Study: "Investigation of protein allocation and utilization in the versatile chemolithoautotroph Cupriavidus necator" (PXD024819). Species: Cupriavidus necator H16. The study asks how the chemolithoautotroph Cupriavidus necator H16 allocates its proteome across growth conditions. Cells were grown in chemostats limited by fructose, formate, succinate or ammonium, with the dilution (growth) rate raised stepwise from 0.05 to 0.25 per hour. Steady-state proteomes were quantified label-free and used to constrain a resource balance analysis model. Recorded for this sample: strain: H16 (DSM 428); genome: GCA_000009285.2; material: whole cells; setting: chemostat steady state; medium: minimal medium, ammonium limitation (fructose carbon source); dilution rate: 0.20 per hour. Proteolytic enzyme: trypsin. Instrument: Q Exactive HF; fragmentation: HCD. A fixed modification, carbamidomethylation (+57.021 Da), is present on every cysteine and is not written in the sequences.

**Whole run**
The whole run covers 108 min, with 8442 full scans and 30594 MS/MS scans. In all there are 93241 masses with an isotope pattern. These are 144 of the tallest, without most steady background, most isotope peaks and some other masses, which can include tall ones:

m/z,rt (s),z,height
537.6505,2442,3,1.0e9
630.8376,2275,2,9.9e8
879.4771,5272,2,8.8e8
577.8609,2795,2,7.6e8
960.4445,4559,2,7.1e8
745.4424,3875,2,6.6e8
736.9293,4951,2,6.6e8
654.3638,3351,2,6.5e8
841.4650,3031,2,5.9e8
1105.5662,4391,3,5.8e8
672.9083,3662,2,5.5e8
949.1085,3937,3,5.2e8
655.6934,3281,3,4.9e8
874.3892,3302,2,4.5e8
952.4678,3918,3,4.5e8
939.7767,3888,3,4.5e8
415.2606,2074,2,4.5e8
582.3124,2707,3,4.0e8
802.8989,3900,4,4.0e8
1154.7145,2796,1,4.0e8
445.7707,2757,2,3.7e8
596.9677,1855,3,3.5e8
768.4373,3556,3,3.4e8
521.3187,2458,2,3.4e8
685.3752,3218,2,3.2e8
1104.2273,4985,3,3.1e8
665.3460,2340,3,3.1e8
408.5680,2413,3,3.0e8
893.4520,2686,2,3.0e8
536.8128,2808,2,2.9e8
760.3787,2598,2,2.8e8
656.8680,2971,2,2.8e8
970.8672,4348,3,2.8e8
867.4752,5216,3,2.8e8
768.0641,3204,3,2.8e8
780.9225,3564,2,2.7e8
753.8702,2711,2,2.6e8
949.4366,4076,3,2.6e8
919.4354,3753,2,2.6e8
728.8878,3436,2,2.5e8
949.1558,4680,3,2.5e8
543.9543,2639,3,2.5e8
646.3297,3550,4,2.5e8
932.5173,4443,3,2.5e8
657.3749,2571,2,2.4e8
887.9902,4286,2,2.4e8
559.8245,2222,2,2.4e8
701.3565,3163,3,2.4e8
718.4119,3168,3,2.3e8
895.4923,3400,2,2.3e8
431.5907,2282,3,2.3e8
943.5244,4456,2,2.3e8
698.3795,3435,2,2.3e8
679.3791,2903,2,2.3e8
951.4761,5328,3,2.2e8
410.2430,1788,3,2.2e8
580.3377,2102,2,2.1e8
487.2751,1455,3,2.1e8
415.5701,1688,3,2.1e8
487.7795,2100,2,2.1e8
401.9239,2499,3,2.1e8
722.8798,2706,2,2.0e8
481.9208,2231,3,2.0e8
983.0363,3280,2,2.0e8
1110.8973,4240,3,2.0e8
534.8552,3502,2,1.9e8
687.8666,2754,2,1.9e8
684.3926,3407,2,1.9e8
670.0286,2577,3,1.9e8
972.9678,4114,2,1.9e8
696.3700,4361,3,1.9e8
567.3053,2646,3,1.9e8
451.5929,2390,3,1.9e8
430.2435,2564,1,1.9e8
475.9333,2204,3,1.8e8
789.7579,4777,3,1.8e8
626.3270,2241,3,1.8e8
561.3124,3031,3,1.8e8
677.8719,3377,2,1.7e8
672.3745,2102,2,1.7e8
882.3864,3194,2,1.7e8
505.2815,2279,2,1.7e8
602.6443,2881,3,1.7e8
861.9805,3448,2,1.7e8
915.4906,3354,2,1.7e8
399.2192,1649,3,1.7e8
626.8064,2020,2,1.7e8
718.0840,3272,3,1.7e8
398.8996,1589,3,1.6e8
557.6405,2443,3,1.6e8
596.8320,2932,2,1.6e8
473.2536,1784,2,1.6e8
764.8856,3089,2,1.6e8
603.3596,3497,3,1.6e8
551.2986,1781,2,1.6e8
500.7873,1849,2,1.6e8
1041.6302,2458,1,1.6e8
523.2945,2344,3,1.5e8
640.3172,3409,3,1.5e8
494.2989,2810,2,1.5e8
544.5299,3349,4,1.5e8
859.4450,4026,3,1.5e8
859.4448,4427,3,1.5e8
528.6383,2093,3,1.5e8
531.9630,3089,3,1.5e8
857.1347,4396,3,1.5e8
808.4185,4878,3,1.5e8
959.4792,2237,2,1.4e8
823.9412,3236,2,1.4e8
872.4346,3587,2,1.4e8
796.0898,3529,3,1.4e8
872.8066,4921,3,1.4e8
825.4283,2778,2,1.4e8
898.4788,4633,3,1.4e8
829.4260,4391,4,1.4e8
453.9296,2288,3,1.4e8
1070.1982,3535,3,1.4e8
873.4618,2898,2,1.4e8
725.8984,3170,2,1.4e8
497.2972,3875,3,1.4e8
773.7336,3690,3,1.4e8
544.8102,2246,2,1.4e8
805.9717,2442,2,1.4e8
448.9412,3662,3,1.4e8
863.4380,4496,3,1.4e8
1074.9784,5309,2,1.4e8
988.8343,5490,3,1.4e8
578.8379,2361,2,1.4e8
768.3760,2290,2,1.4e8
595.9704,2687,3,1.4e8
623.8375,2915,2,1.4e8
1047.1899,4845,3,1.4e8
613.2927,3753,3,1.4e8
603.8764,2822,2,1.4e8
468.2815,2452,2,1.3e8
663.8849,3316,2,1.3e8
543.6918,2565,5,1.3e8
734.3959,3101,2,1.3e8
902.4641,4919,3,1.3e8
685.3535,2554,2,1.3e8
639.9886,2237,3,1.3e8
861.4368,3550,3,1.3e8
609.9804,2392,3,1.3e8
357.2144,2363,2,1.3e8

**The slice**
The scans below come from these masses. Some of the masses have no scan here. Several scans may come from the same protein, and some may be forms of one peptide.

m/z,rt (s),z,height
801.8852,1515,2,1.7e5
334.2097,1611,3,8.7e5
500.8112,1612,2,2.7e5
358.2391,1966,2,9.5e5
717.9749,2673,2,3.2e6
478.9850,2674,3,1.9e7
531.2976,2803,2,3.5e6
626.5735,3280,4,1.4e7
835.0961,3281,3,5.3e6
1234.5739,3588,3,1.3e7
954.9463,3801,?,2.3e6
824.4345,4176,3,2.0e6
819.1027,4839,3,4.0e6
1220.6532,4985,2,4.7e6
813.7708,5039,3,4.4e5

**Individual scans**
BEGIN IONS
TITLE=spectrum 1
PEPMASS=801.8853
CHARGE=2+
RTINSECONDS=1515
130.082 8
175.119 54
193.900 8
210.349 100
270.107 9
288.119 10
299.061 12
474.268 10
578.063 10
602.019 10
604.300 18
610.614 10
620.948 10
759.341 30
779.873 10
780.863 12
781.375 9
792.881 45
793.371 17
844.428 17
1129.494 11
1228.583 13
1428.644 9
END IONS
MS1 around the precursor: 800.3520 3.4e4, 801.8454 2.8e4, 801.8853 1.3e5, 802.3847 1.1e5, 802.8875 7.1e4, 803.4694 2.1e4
Ion assignments: 175.119 = y1 +R, 474.268 = y4 +VAE, 844.428 = y7 +NQQ, 759.341 = b7, 1129.494 = b10 +NQQ, 1228.583 = b11 +V, 1428.644 = b13 +AE, 792.881 = precursor-H2O++, 793.371 = precursor-NH3++
Peptide: [-17.0265]-QAGTFRDNQQVAER
P(correct): 80%

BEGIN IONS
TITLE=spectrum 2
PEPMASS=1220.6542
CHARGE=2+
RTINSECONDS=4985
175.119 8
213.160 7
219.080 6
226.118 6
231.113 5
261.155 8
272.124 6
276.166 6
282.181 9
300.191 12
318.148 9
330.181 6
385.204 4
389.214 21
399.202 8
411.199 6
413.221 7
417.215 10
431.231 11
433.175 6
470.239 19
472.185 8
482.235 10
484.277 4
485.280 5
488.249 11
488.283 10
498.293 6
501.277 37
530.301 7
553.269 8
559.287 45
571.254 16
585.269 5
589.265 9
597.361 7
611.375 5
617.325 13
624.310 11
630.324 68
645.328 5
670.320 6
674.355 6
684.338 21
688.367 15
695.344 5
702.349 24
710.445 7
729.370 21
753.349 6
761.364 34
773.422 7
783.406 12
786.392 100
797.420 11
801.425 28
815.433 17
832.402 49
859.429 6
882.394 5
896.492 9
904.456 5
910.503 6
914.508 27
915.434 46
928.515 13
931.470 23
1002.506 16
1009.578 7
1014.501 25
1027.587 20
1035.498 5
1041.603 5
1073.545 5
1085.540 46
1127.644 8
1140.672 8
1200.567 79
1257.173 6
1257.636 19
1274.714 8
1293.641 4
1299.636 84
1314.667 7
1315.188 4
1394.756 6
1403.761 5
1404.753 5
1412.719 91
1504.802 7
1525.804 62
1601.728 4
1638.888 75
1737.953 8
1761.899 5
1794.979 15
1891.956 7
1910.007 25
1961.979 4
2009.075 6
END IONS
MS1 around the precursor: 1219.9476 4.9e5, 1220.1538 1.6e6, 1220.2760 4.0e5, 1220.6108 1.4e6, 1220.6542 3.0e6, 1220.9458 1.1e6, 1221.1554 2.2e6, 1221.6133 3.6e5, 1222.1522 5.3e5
Ion assignments: 175.119 = y1 +R, 276.166 = y2 +T, 501.277 = y4 +PQ, 729.370 = y6 +PM, 786.392 = y7 +G, 915.434 = y8 +E, 1014.501 = y9 +V, 1085.540 = y10 +A, 1200.567 = y11 +D, 1299.636 = y12 +V, 1412.719 = y13 +L, 1525.804 = y14 +L, 1638.888 = y15 +L, 1737.953 = y16 +V, 1794.979 = y17 +G, 1910.007 = y18 +D, 2009.075 = y19 +V, 213.160 = b2 +VL, 300.191 = b3 +S, 431.231 = b4 +M, 530.301 = b5 +V, 645.328 = b6 +D, 702.349 = b7 +G, 801.425 = b8 +V, 914.508 = b9 +L, 1027.587 = b10 +L, 1140.672 = b11 +L, 282.181 = b3-H2O, 413.221 = b4-H2O, 684.338 = b7-H2O, 783.406 = b8-H2O, 896.492 = b9-H2O, 1009.578 = b10-H2O, 674.355 = a7, 773.422 = a8, 219.080 = internal SM, 226.118 = internal PQ, 272.124 = internal VDG, 318.148 = internal SMV, 433.175 = internal SMVD
Peptide: VLSMVDGVLLLVDAVEGPMPQTR with an M+1 precursor
P(correct): 99%

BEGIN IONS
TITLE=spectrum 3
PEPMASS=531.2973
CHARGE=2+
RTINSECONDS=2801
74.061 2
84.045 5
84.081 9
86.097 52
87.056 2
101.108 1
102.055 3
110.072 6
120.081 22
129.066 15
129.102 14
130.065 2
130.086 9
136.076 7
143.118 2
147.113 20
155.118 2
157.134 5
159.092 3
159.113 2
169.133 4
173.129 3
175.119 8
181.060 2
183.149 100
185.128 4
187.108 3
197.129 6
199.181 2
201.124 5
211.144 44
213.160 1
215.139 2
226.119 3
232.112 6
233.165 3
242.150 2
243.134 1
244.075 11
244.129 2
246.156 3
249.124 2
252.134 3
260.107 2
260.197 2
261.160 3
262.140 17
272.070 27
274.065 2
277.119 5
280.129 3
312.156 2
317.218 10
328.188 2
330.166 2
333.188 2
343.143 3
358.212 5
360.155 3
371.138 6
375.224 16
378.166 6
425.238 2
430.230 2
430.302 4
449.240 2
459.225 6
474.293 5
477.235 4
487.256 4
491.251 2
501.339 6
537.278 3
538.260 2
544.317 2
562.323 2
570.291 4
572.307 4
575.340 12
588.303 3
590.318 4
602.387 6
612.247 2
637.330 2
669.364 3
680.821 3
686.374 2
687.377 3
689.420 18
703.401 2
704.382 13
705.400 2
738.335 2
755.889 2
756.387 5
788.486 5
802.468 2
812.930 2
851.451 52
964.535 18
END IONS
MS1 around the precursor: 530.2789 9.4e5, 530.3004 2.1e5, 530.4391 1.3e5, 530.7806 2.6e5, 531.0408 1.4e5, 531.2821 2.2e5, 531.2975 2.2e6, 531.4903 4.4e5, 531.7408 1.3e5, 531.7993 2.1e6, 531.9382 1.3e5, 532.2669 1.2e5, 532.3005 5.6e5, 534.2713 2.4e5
Ion assignments: 147.113 = y1 +K, 262.140 = y2 +D, 375.224 = y3 +L, 474.293 = y4 +V, 575.340 = y5 +T, 704.382 = y6 +E, 851.451 = y7 +F, 964.535 = y8 +L, 211.144 = b2 +PL, 358.212 = b3 +F, 487.256 = b4 +E, 588.303 = b5 +T, 687.377 = b6 +V, 129.102 = y1-H2O, 130.086 = y1-NH3, 244.129 = y2-H2O, 686.374 = y6-H2O, 570.291 = b5-H2O, 669.364 = b6-H2O, 183.149 = a2, 173.129 = internal TV-CO, 201.124 = internal TV, 213.160 = internal VL, 233.165 = internal LF-CO, 249.124 = internal FE-CO, 261.160 = internal LF, 277.119 = internal FE, 312.156 = internal ETV-H2O, 328.188 = internal VLD, 330.166 = internal ETV, 360.155 = internal FET-H2O, 378.166 = internal FET, 477.235 = internal FETV, 491.251 = internal LFET, 74.061 = imm T, 84.045 = imm E-H2O, 84.081 = imm K-NH3, 86.097 = imm L/I, 101.108 = imm K, 102.055 = imm E, 120.081 = imm F
Peptide: PLFETVLDK
P(correct): 99%

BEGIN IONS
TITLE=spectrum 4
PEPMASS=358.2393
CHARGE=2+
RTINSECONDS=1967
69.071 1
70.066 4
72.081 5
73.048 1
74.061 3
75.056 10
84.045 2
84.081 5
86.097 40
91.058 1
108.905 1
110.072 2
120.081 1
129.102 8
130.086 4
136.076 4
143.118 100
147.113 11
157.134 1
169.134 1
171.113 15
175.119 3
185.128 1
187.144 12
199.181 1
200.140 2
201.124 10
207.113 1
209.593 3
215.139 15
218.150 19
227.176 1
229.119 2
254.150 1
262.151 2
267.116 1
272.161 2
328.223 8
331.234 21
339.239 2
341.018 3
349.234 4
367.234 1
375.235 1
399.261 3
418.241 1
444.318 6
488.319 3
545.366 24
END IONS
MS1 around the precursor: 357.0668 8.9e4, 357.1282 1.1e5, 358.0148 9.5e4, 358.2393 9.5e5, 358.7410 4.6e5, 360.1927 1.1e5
Ion assignments: 147.113 = y1 +K, 218.150 = y2 +A, 331.234 = y3 +L, 444.318 = y4 +I, 545.366 = y5 +T, 171.113 = b2 +GI, 272.161 = b3 +T, 129.102 = y1-H2O, 130.086 = y1-NH3, 200.140 = y2-H2O, 201.124 = y2-NH3, 254.150 = b3-H2O, 367.234 = b4-H2O, 143.118 = a2, 349.234 = precursor-H2O++, 157.134 = internal LA-CO, 185.128 = internal LA, 187.144 = internal IT-CO, 199.181 = internal IL-CO, 215.139 = internal IT, 227.176 = internal IL, 328.223 = internal ITI, 399.261 = internal TILA, 74.061 = imm T, 84.081 = imm K-NH3, 86.097 = imm L/I
Peptide: GITILAK
P(correct): 99%

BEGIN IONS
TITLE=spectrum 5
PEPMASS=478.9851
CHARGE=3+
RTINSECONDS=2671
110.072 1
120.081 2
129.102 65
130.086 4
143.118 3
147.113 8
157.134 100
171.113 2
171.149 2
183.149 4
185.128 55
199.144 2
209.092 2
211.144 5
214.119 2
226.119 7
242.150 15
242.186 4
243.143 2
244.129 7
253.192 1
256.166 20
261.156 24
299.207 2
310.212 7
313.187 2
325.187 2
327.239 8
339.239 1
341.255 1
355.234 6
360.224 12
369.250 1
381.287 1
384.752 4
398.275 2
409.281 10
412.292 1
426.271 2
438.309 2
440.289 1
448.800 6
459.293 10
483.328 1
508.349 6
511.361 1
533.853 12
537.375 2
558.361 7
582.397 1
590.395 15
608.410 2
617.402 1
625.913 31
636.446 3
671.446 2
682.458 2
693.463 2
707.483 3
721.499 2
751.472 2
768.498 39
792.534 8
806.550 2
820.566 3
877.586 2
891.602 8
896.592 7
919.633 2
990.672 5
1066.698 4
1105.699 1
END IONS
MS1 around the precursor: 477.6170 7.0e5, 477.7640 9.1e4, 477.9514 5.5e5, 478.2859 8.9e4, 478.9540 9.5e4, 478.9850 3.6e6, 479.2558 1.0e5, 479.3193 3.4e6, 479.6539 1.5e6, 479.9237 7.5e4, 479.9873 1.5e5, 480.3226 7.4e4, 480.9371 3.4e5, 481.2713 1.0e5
Ion assignments: 147.113 = y1 +K, 261.156 = y2 +N, 360.224 = y3 +V, 459.293 = y4 +V, 558.361 = y5 +V, 671.446 = y6 +I, 768.498 = y7 +P, 384.752 = y7++, 896.592 = y8 +K, 448.800 = y8++, 1066.698 = y10 +GL, 533.853 = y10++, 590.395 = y11++ +L, 625.913 = y12++ +A, 682.458 = y13++ +L, 185.128 = b2 +AL, 256.166 = b3 +A, 369.250 = b4 +L, 426.271 = b5 +G, 877.586 = b9, 129.102 = y1-H2O, 130.086 = y1-NH3, 243.143 = y2-H2O, 244.129 = y2-NH3, 751.472 = y7-NH3, 440.289 = y8-NH3++, 617.402 = y12-NH3++, 157.134 = a2, 341.255 = a4, 398.275 = a5, 143.118 = internal LG-CO, 171.113 = internal LG, 171.149 = internal VV-CO, 183.149 = internal PI-CO, 199.144 = internal VV, 211.144 = internal PI, 214.119 = internal VN, 242.150 = internal ALG, 242.186 = internal LK, 299.207 = internal GLK, 310.212 = internal PIV, 313.187 = internal VVN, 339.239 = internal LKP, 355.234 = internal LALG, 409.281 = internal PIVV, 412.292 = internal LGLK, 438.309 = internal KPIV, 508.349 = internal PIVVV
Peptide: ALALGLKPIVVVNK
P(correct): 99%

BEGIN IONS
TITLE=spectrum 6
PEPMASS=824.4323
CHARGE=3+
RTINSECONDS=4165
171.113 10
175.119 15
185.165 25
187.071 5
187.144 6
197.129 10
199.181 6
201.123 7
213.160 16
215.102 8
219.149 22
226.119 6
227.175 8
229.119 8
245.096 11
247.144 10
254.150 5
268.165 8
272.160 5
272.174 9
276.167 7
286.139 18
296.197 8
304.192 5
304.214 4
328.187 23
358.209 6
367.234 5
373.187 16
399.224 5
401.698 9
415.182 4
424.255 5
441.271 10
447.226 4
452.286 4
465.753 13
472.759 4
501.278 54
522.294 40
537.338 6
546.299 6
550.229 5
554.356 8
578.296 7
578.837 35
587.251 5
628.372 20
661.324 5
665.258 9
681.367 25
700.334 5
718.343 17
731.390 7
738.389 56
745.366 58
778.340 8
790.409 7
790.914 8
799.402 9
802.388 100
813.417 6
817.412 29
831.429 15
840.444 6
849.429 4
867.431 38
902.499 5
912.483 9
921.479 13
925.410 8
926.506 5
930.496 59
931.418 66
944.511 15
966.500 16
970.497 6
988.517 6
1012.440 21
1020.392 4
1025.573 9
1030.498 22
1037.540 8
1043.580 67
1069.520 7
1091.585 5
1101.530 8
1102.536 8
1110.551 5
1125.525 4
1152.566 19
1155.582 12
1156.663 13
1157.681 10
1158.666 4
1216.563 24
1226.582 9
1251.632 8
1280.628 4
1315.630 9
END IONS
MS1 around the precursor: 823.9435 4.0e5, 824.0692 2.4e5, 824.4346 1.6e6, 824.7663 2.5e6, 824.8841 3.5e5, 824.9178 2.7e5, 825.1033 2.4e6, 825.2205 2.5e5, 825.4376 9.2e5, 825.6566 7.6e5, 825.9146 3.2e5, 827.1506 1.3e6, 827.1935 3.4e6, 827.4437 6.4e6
Ion assignments: 175.119 = y1 +R, 276.167 = y2 +T, 501.278 = y4 +PQ, 745.366 = y6 +PM[+15.9949], 373.187 = y6++, 802.388 = y7 +G, 401.698 = y7++, 1030.498 = y9 +VE, 1101.530 = y10 +A, 1216.563 = y11 +D, 1315.630 = y12 +V, 213.160 = b2 +VL, 447.226 = b4 +SM[+15.9949], 546.299 = b5 +V, 661.324 = b6 +D, 718.343 = b7 +G, 817.412 = b8 +V, 930.496 = b9 +L, 1043.580 = b10 +L, 1156.663 = b11 +L, 681.367 = y6-CH4SO, 738.389 = y7-CH4SO, 867.431 = y8-CH4SO, 966.500 = y9-CH4SO, 1037.540 = y10-CH4SO, 1152.566 = y11-CH4SO, 1251.632 = y12-CH4SO, 700.334 = b7-H2O, 799.402 = b8-H2O, 912.483 = b9-H2O, 1025.573 = b10-H2O, 185.165 = a2, 902.499 = a9, 171.113 = internal AV, 187.071 = internal DA, 199.181 = internal LL-CO, 201.123 = internal LS, 215.102 = internal VD, 226.119 = internal PQ, 227.175 = internal LL, 229.119 = internal VE, 245.096 = internal PM[+15.9949], 286.139 = internal VDA, 328.187 = internal LVD, 399.224 = internal LVDA, 415.182 = internal DAVE, 441.271 = internal LLVD, 1102.536 = y10 isotope
Peptide: VLSM[+15.9949]VDGVLLLVDAVEGPM[+15.9949]PQTR
P(correct): 99%

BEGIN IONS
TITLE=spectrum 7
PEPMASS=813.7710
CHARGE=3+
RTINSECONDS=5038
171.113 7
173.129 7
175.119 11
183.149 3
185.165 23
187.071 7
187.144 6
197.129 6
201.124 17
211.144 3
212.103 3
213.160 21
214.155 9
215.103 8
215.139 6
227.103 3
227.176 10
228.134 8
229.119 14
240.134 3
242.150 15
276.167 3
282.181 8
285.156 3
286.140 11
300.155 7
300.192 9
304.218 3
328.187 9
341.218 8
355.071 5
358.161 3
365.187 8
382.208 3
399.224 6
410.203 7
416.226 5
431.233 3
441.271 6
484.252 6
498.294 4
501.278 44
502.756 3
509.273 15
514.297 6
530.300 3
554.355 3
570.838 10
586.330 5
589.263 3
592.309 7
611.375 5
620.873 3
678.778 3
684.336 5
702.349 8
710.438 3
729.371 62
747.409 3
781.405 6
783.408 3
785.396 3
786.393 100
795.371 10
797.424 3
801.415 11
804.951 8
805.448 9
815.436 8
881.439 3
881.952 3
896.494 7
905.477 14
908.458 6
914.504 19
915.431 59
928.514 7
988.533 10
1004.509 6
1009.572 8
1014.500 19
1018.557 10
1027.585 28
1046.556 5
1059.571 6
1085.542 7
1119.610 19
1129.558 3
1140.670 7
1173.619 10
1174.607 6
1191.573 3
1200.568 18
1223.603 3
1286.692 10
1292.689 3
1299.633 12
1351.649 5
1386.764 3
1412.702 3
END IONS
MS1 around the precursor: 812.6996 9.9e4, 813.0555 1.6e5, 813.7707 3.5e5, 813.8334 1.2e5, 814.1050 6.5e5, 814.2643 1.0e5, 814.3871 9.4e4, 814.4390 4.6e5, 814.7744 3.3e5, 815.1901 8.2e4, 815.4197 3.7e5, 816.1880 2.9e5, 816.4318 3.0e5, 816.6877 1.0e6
Relative to scan 6, this peptide measures about 31.98 Da lighter. The peaks in common include that scan's b2, y1, y2 and y4.
Ion assignments: 175.119 = y1 +R, 276.167 = y2 +T, 501.278 = y4 +PQ, 729.371 = y6 +PM, 365.187 = y6++, 786.393 = y7 +G, 915.431 = y8 +E, 1014.500 = y9 +V, 1085.542 = y10 +A, 1200.568 = y11 +D, 1299.633 = y12 +V, 213.160 = b2 +VL, 300.192 = b3 +S, 431.233 = b4 +M, 530.300 = b5 +V, 702.349 = b7 +DG, 801.415 = b8 +V, 914.504 = b9 +L, 1027.585 = b10 +L, 1140.670 = b11 +L, 484.252 = y4-NH3, 282.181 = b3-H2O, 684.336 = b7-H2O, 783.408 = b8-H2O, 896.494 = b9-H2O, 1009.572 = b10-H2O, 185.165 = a2, 171.113 = internal AV, 173.129 = internal LS-CO, 187.071 = internal DA, 201.124 = internal LS, 215.103 = internal VD, 227.176 = internal LL, 229.119 = internal VE, 286.140 = internal VDA, 300.155 = internal AVE, 328.187 = internal LVD, 399.224 = internal LVDA, 441.271 = internal LLVD
Peptide: VLSMVDGVLLLVDAVEGPMPQTR
P(correct): 99%

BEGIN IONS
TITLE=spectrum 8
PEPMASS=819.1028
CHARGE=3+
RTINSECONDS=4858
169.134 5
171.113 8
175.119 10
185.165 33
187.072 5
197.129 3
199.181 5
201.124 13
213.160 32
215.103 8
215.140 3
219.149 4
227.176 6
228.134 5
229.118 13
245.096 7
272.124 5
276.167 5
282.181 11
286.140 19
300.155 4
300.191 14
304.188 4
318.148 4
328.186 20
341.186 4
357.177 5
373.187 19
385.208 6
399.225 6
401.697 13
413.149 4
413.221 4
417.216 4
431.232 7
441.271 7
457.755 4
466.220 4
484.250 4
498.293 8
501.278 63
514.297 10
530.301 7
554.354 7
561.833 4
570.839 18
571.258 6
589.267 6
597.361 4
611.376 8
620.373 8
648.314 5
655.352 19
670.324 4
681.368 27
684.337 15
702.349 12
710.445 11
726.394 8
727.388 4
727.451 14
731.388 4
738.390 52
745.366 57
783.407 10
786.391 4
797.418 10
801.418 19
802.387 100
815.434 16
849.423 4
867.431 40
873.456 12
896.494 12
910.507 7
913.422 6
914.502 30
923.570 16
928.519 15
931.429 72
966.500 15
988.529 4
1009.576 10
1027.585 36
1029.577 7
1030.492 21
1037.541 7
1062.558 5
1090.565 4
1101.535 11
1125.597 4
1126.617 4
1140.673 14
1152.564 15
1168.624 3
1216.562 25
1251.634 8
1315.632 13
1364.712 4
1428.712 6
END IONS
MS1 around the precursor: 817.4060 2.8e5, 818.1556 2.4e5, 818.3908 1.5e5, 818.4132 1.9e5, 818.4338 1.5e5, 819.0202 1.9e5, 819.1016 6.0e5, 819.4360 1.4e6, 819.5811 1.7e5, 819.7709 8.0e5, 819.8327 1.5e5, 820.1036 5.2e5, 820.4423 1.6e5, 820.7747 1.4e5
Relative to scan 6, the neutral mass is about 15.99 Da lighter. The peaks in common include scan 6's y6, y6++, y7, y7++, y9, y10, y11 and y12. Shifted by that mass: that scan's b4 to 431.232, b5 to 530.301, b7 to 702.349, b8 to 801.418, b9 to 914.502.
Ion assignments: 175.119 = y1 +R, 276.167 = y2 +T, 501.278 = y4 +PQ, 648.314 = y5 +M[+15.9949], 745.366 = y6 +P, 373.187 = y6++, 802.387 = y7 +G, 401.697 = y7++, 931.429 = y8 +E, 466.220 = y8++, 1030.492 = y9 +V, 1101.535 = y10 +A, 1216.562 = y11 +D, 1315.632 = y12 +V, 1428.712 = y13 +L, 213.160 = b2 +VL, 300.191 = b3 +S, 431.232 = b4 +M, 530.301 = b5 +V, 702.349 = b7 +DG, 801.418 = b8 +V, 914.502 = b9 +L, 1027.585 = b10 +L, 1140.673 = b11 +L, 484.250 = y4-NH3, 681.368 = y6-CH4SO, 341.186 = y6-CH4SO++, 738.390 = y7-CH4SO, 867.431 = y8-CH4SO, 913.422 = y8-H2O, 966.500 = y9-CH4SO, 1037.541 = y10-CH4SO, 1152.564 = y11-CH4SO, 1251.634 = y12-CH4SO, 1364.712 = y13-CH4SO, 282.181 = b3-H2O, 413.221 = b4-H2O, 684.337 = b7-H2O, 783.407 = b8-H2O, 896.494 = b9-H2O, 1009.576 = b10-H2O, 185.165 = a2, 187.072 = internal DA, 199.181 = internal LL-CO, 201.124 = internal LS, 215.103 = internal VD, 227.176 = internal LL, 229.118 = internal VE, 245.096 = internal PM[+15.9949], 272.124 = internal VDG, 300.155 = internal AVE, 318.148 = internal SMV, 328.186 = internal LVD, 357.177 = internal AVEG, 385.208 = internal DGVL, 441.271 = internal LLVD, 571.258 = internal PM[+15.9949]PQT
Peptide: VLSMVDGVLLLVDAVEGPM[+15.9949]PQTR
P(correct): 99%
Probable co-eluting peptide: IGDIDLFEVNEAFAPVPLAWLK/3 at m/z 819.77, with 171.113 = b2, 286.140 = b3, 399.225 = b4, 727.451 = y6, 923.570 = y8

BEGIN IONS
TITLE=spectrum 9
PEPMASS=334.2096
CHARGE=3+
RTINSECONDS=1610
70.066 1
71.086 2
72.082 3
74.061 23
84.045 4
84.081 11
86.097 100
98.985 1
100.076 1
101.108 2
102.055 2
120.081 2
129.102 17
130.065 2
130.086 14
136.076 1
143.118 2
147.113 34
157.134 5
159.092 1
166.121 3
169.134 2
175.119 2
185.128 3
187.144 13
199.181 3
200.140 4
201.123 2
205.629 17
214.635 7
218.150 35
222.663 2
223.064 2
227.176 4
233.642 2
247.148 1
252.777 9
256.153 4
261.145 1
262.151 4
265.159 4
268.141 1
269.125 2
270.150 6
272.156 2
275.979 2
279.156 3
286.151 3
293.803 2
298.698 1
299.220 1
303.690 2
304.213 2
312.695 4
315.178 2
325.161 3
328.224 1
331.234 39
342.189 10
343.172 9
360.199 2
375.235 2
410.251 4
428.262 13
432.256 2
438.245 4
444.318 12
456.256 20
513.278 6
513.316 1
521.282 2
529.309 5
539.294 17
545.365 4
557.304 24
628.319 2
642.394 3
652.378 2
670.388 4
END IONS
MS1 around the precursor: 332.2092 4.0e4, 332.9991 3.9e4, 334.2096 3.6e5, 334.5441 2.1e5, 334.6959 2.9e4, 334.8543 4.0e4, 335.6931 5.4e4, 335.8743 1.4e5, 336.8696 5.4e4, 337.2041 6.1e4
Compared with scan 4, this peptide measures about 285.14 Da heavier. The peaks in common include that scan's y1, y2, y3, y4 and y5. Shifted by that mass: scan 4's b2 to 456.256 (b4 here), b3 to 557.304 (b5 here).
Ion assignments: 147.113 = y1 +K, 74.061 = y1++, 218.150 = y2 +A, 331.234 = y3 +L, 166.121 = y3++, 444.318 = y4 +I, 222.663 = y4++, 545.365 = y5 +T, 286.151 = b2 +ER, 343.172 = b3 +G, 456.256 = b4 +I, 557.304 = b5 +T, 279.156 = b5++, 670.388 = b6 +I, 129.102 = y1-H2O, 130.086 = y1-NH3, 200.140 = y2-H2O, 201.123 = y2-NH3, 268.141 = b2-H2O, 269.125 = b2-NH3, 325.161 = b3-H2O, 438.245 = b4-H2O, 539.294 = b5-H2O, 270.150 = b5-H2O++, 652.378 = b6-H2O, 102.055 = a1, 315.178 = a3, 428.262 = a4, 529.309 = a5, 642.394 = a6, 157.134 = internal LA-CO, 185.128 = internal LA, 199.181 = internal IL-CO, 227.176 = internal IL, 328.224 = internal ITI, 84.045 = imm E-H2O, 84.081 = imm K-NH3, 86.097 = imm L/I, 101.108 = imm K
Peptide: ERGITILAK
P(correct): 99%

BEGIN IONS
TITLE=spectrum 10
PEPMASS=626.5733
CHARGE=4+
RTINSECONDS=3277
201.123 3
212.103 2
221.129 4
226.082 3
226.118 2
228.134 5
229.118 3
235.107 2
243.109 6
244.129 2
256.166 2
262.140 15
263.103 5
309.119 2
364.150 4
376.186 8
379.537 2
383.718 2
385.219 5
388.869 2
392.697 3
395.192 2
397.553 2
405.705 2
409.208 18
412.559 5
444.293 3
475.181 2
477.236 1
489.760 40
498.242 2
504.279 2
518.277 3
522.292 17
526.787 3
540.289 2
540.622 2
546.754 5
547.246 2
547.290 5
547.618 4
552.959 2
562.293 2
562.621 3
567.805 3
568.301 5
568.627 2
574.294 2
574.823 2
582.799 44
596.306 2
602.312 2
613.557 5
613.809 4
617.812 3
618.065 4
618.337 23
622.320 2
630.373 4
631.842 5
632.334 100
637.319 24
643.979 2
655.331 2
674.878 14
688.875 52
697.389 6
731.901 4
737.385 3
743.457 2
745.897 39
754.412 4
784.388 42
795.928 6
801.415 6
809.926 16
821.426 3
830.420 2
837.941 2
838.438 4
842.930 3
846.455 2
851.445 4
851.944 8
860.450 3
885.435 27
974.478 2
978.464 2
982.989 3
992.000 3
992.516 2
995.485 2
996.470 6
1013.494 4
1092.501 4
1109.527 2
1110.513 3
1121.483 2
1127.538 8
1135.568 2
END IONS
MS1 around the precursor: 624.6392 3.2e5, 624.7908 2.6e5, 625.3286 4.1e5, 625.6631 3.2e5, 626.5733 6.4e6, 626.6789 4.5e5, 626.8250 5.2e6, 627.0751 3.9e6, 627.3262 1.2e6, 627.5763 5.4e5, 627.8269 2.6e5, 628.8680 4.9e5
Ion assignments: 262.140 = y2 +DK, 409.208 = y3 +F, 522.292 = y4 +L, 637.319 = y5 +D, 784.388 = y6 +F, 392.697 = y6++, 885.435 = y7 +T, 1013.494 = y8 +Q, 1127.538 = y9 +N, 982.989 = y16++, 229.118 = b2 +ID, 385.219 = b3 +R, 383.718 = b7++, 489.760 = b9++ +PD, 582.799 = b10++ +W, 388.869 = b10+++, 632.334 = b11++ +V, 688.875 = b12++ +I, 745.897 = b13++ +N, 809.926 = b14++ +Q, 540.289 = b14+++, 860.450 = b15++ +T, 244.129 = y2-H2O, 504.279 = y4-H2O, 995.485 = y8-H2O, 996.470 = y8-NH3, 498.242 = y8-H2O++, 1109.527 = y9-H2O, 1110.513 = y9-NH3, 974.478 = y16-NH3++, 846.455 = b8-NH3, 737.385 = b13-NH3++, 801.415 = b14-NH3++, 851.445 = b15-H2O++, 851.944 = b15-NH3++, 201.123 = a2, 622.320 = precursor-NH3++++, 226.118 = internal PGA, 228.134 = internal IN, 235.107 = internal FD-CO, 243.109 = internal NQ, 263.103 = internal FD, 364.150 = internal TFD, 376.186 = internal FDL, 477.236 = internal TFDL, 540.622 = b14+++ isotope
Peptide: IDRPGARPDWVINQTFDLFDK
P(correct): 99%
Probable co-eluting peptide: SLVAHAEAVGAELWLVGR/3 at m/z 626.68, with 444.293 = y4, 630.373 = y5, 743.457 = y6, 1135.568 = b12

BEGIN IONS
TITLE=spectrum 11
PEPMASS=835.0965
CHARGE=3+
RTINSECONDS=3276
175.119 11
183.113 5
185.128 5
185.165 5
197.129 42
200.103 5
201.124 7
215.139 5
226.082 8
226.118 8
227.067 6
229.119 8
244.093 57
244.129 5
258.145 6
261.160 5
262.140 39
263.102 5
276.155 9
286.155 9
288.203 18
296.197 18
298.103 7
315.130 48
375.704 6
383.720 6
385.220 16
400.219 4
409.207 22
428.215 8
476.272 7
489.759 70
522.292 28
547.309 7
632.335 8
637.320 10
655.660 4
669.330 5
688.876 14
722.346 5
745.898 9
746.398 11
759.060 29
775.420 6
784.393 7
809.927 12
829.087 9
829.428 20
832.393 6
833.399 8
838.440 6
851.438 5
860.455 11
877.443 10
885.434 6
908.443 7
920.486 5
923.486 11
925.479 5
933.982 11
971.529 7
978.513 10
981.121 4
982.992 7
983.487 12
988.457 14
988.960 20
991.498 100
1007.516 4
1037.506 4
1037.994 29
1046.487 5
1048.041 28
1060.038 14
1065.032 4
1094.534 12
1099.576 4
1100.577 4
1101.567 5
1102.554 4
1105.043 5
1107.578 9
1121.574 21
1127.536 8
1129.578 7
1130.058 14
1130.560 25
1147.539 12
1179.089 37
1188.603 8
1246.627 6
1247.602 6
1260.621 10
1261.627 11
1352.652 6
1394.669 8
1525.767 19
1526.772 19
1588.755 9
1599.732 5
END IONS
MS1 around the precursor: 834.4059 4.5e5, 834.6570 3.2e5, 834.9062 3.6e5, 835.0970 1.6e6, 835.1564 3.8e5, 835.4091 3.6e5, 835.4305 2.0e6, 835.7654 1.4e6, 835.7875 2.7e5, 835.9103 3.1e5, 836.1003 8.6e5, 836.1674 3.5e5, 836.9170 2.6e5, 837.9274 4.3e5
The same neutral mass as scan 10, at another charge and at about the same time. The peaks in common include scan 10's y2, y3, y4, y5, y6, y7, y9 and y16++.
Ion assignments: 262.140 = y2 +DK, 409.207 = y3 +F, 522.292 = y4 +L, 637.320 = y5 +D, 784.393 = y6 +F, 885.434 = y7 +T, 1127.536 = y9 +NQ, 1525.767 = y12 +WVI, 982.992 = y16++, 1060.038 = y18++ +PG, 759.060 = y19+++ +R, 229.119 = b2 +ID, 385.220 = b3 +R, 383.720 = b7++, 978.513 = b9 +PD, 489.759 = b9++, 632.335 = b11++ +WV, 688.876 = b12++ +I, 745.898 = b13++ +N, 809.927 = b14++ +Q, 860.455 = b15++ +T, 933.982 = b16++ +F, 991.498 = b17++ +D, 1048.041 = b18++ +L, 1121.574 = b19++ +F, 1179.089 = b20++ +D, 244.129 = y2-H2O, 1129.578 = y19-NH3++, 1246.627 = b11-NH3, 851.438 = b15-H2O++, 925.479 = b16-NH3++, 201.124 = a2, 829.087 = precursor-H2O+++, 829.428 = precursor-NH3+++, 226.118 = internal PGA, 261.160 = internal LF, 263.102 = internal FD, 286.155 = internal WV, 746.398 = b13++ isotope, 983.487 = y16++ isotope, 1526.772 = y12 isotope
Peptide: IDRPGARPDWVINQTFDLFDK
P(correct): 99%

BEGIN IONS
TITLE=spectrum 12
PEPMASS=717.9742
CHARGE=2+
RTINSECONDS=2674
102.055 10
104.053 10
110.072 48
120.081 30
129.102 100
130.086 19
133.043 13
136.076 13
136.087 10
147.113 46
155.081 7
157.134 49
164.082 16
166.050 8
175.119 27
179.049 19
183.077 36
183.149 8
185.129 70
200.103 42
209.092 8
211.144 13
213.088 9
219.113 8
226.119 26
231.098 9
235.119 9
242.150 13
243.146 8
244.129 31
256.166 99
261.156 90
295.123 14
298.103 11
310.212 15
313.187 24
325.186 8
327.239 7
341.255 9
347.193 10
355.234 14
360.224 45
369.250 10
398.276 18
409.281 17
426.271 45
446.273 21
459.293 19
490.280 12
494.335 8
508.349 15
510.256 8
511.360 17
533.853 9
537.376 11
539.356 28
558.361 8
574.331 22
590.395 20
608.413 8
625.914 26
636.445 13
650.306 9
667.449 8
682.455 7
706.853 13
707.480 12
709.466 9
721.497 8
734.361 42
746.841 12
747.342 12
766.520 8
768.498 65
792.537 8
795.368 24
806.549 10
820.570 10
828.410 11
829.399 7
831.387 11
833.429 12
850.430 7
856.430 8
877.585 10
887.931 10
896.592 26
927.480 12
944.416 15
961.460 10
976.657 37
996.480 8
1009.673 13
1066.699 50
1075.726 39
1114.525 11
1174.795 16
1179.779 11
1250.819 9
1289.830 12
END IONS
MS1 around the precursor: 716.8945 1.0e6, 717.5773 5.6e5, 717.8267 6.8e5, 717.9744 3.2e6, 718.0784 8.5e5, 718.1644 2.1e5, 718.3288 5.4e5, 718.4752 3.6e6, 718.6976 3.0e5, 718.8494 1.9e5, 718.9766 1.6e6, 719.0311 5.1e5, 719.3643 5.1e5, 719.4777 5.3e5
Same neutral mass as scan 5, at another charge and at about the same time. The peaks in common include that scan's y5, y7, y8, y10, y10++, y11++, y12++ and y13++.
Ion assignments: 147.113 = y1 +K, 261.156 = y2 +N, 360.224 = y3 +V, 459.293 = y4 +V, 558.361 = y5 +V, 768.498 = y7 +PI, 896.592 = y8 +K, 1009.673 = y9 +L, 1066.699 = y10 +G, 533.853 = y10++, 1179.779 = y11 +L, 590.395 = y11++, 1250.819 = y12 +A, 625.914 = y12++, 682.455 = y13++ +L, 185.129 = b2 +AL, 256.166 = b3 +A, 369.250 = b4 +L, 426.271 = b5 +G, 539.356 = b6 +L, 667.449 = b7 +K, 877.585 = b9 +PI, 976.657 = b10 +V, 1075.726 = b11 +V, 1174.795 = b12 +V, 129.102 = y1-H2O, 130.086 = y1-NH3, 243.146 = y2-H2O, 244.129 = y2-NH3, 157.134 = a2, 341.255 = a4, 398.276 = a5, 511.360 = a6, 709.466 = precursor-NH3++, 183.149 = internal PI-CO, 211.144 = internal PI, 242.150 = internal ALG, 310.212 = internal PIV, 313.187 = internal VVN, 355.234 = internal LALG, 409.281 = internal PIVV, 508.349 = internal PIVVV
Peptide: ALALGLKPIVVVNK
P(correct): 99%

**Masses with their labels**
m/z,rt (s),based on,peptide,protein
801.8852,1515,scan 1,[-17.0265]-QAGTFRDNQQVAER (uncertain),"typA, if the peptide is right"
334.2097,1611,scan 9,ERGITILAK,typA
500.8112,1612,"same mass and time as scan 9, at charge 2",ERGITILAK,typA
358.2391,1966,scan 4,GITILAK,typA
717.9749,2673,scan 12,ALALGLKPIVVVNK,typA
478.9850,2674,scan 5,ALALGLKPIVVVNK,typA
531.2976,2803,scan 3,PLFETVLDK,typA
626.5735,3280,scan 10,IDRPGARPDWVINQTFDLFDK,typA
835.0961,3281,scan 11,IDRPGARPDWVINQTFDLFDK,typA
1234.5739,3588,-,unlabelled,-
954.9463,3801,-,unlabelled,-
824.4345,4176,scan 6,VLSM[+15.9949]VDGVLLLVDAVEGPM[+15.9949]PQTR,typA
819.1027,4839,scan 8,VLSMVDGVLLLVDAVEGPM[+15.9949]PQTR,typA
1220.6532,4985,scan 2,VLSMVDGVLLLVDAVEGPMPQTR with an M+1 precursor,typA
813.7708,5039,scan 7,VLSMVDGVLLLVDAVEGPMPQTR,typA

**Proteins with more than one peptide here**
- Scans 2, 3, 4, 5, 6, 7, 8, 9, 10, 11 and 12: 6 peptides of Large ribosomal subunit assembly factor BipA (typA, Q0K9D1). These scans cover residues 51-59, 88-110, 116-150 and 185-193 of its 606 residues. Scan 1 may belong here too.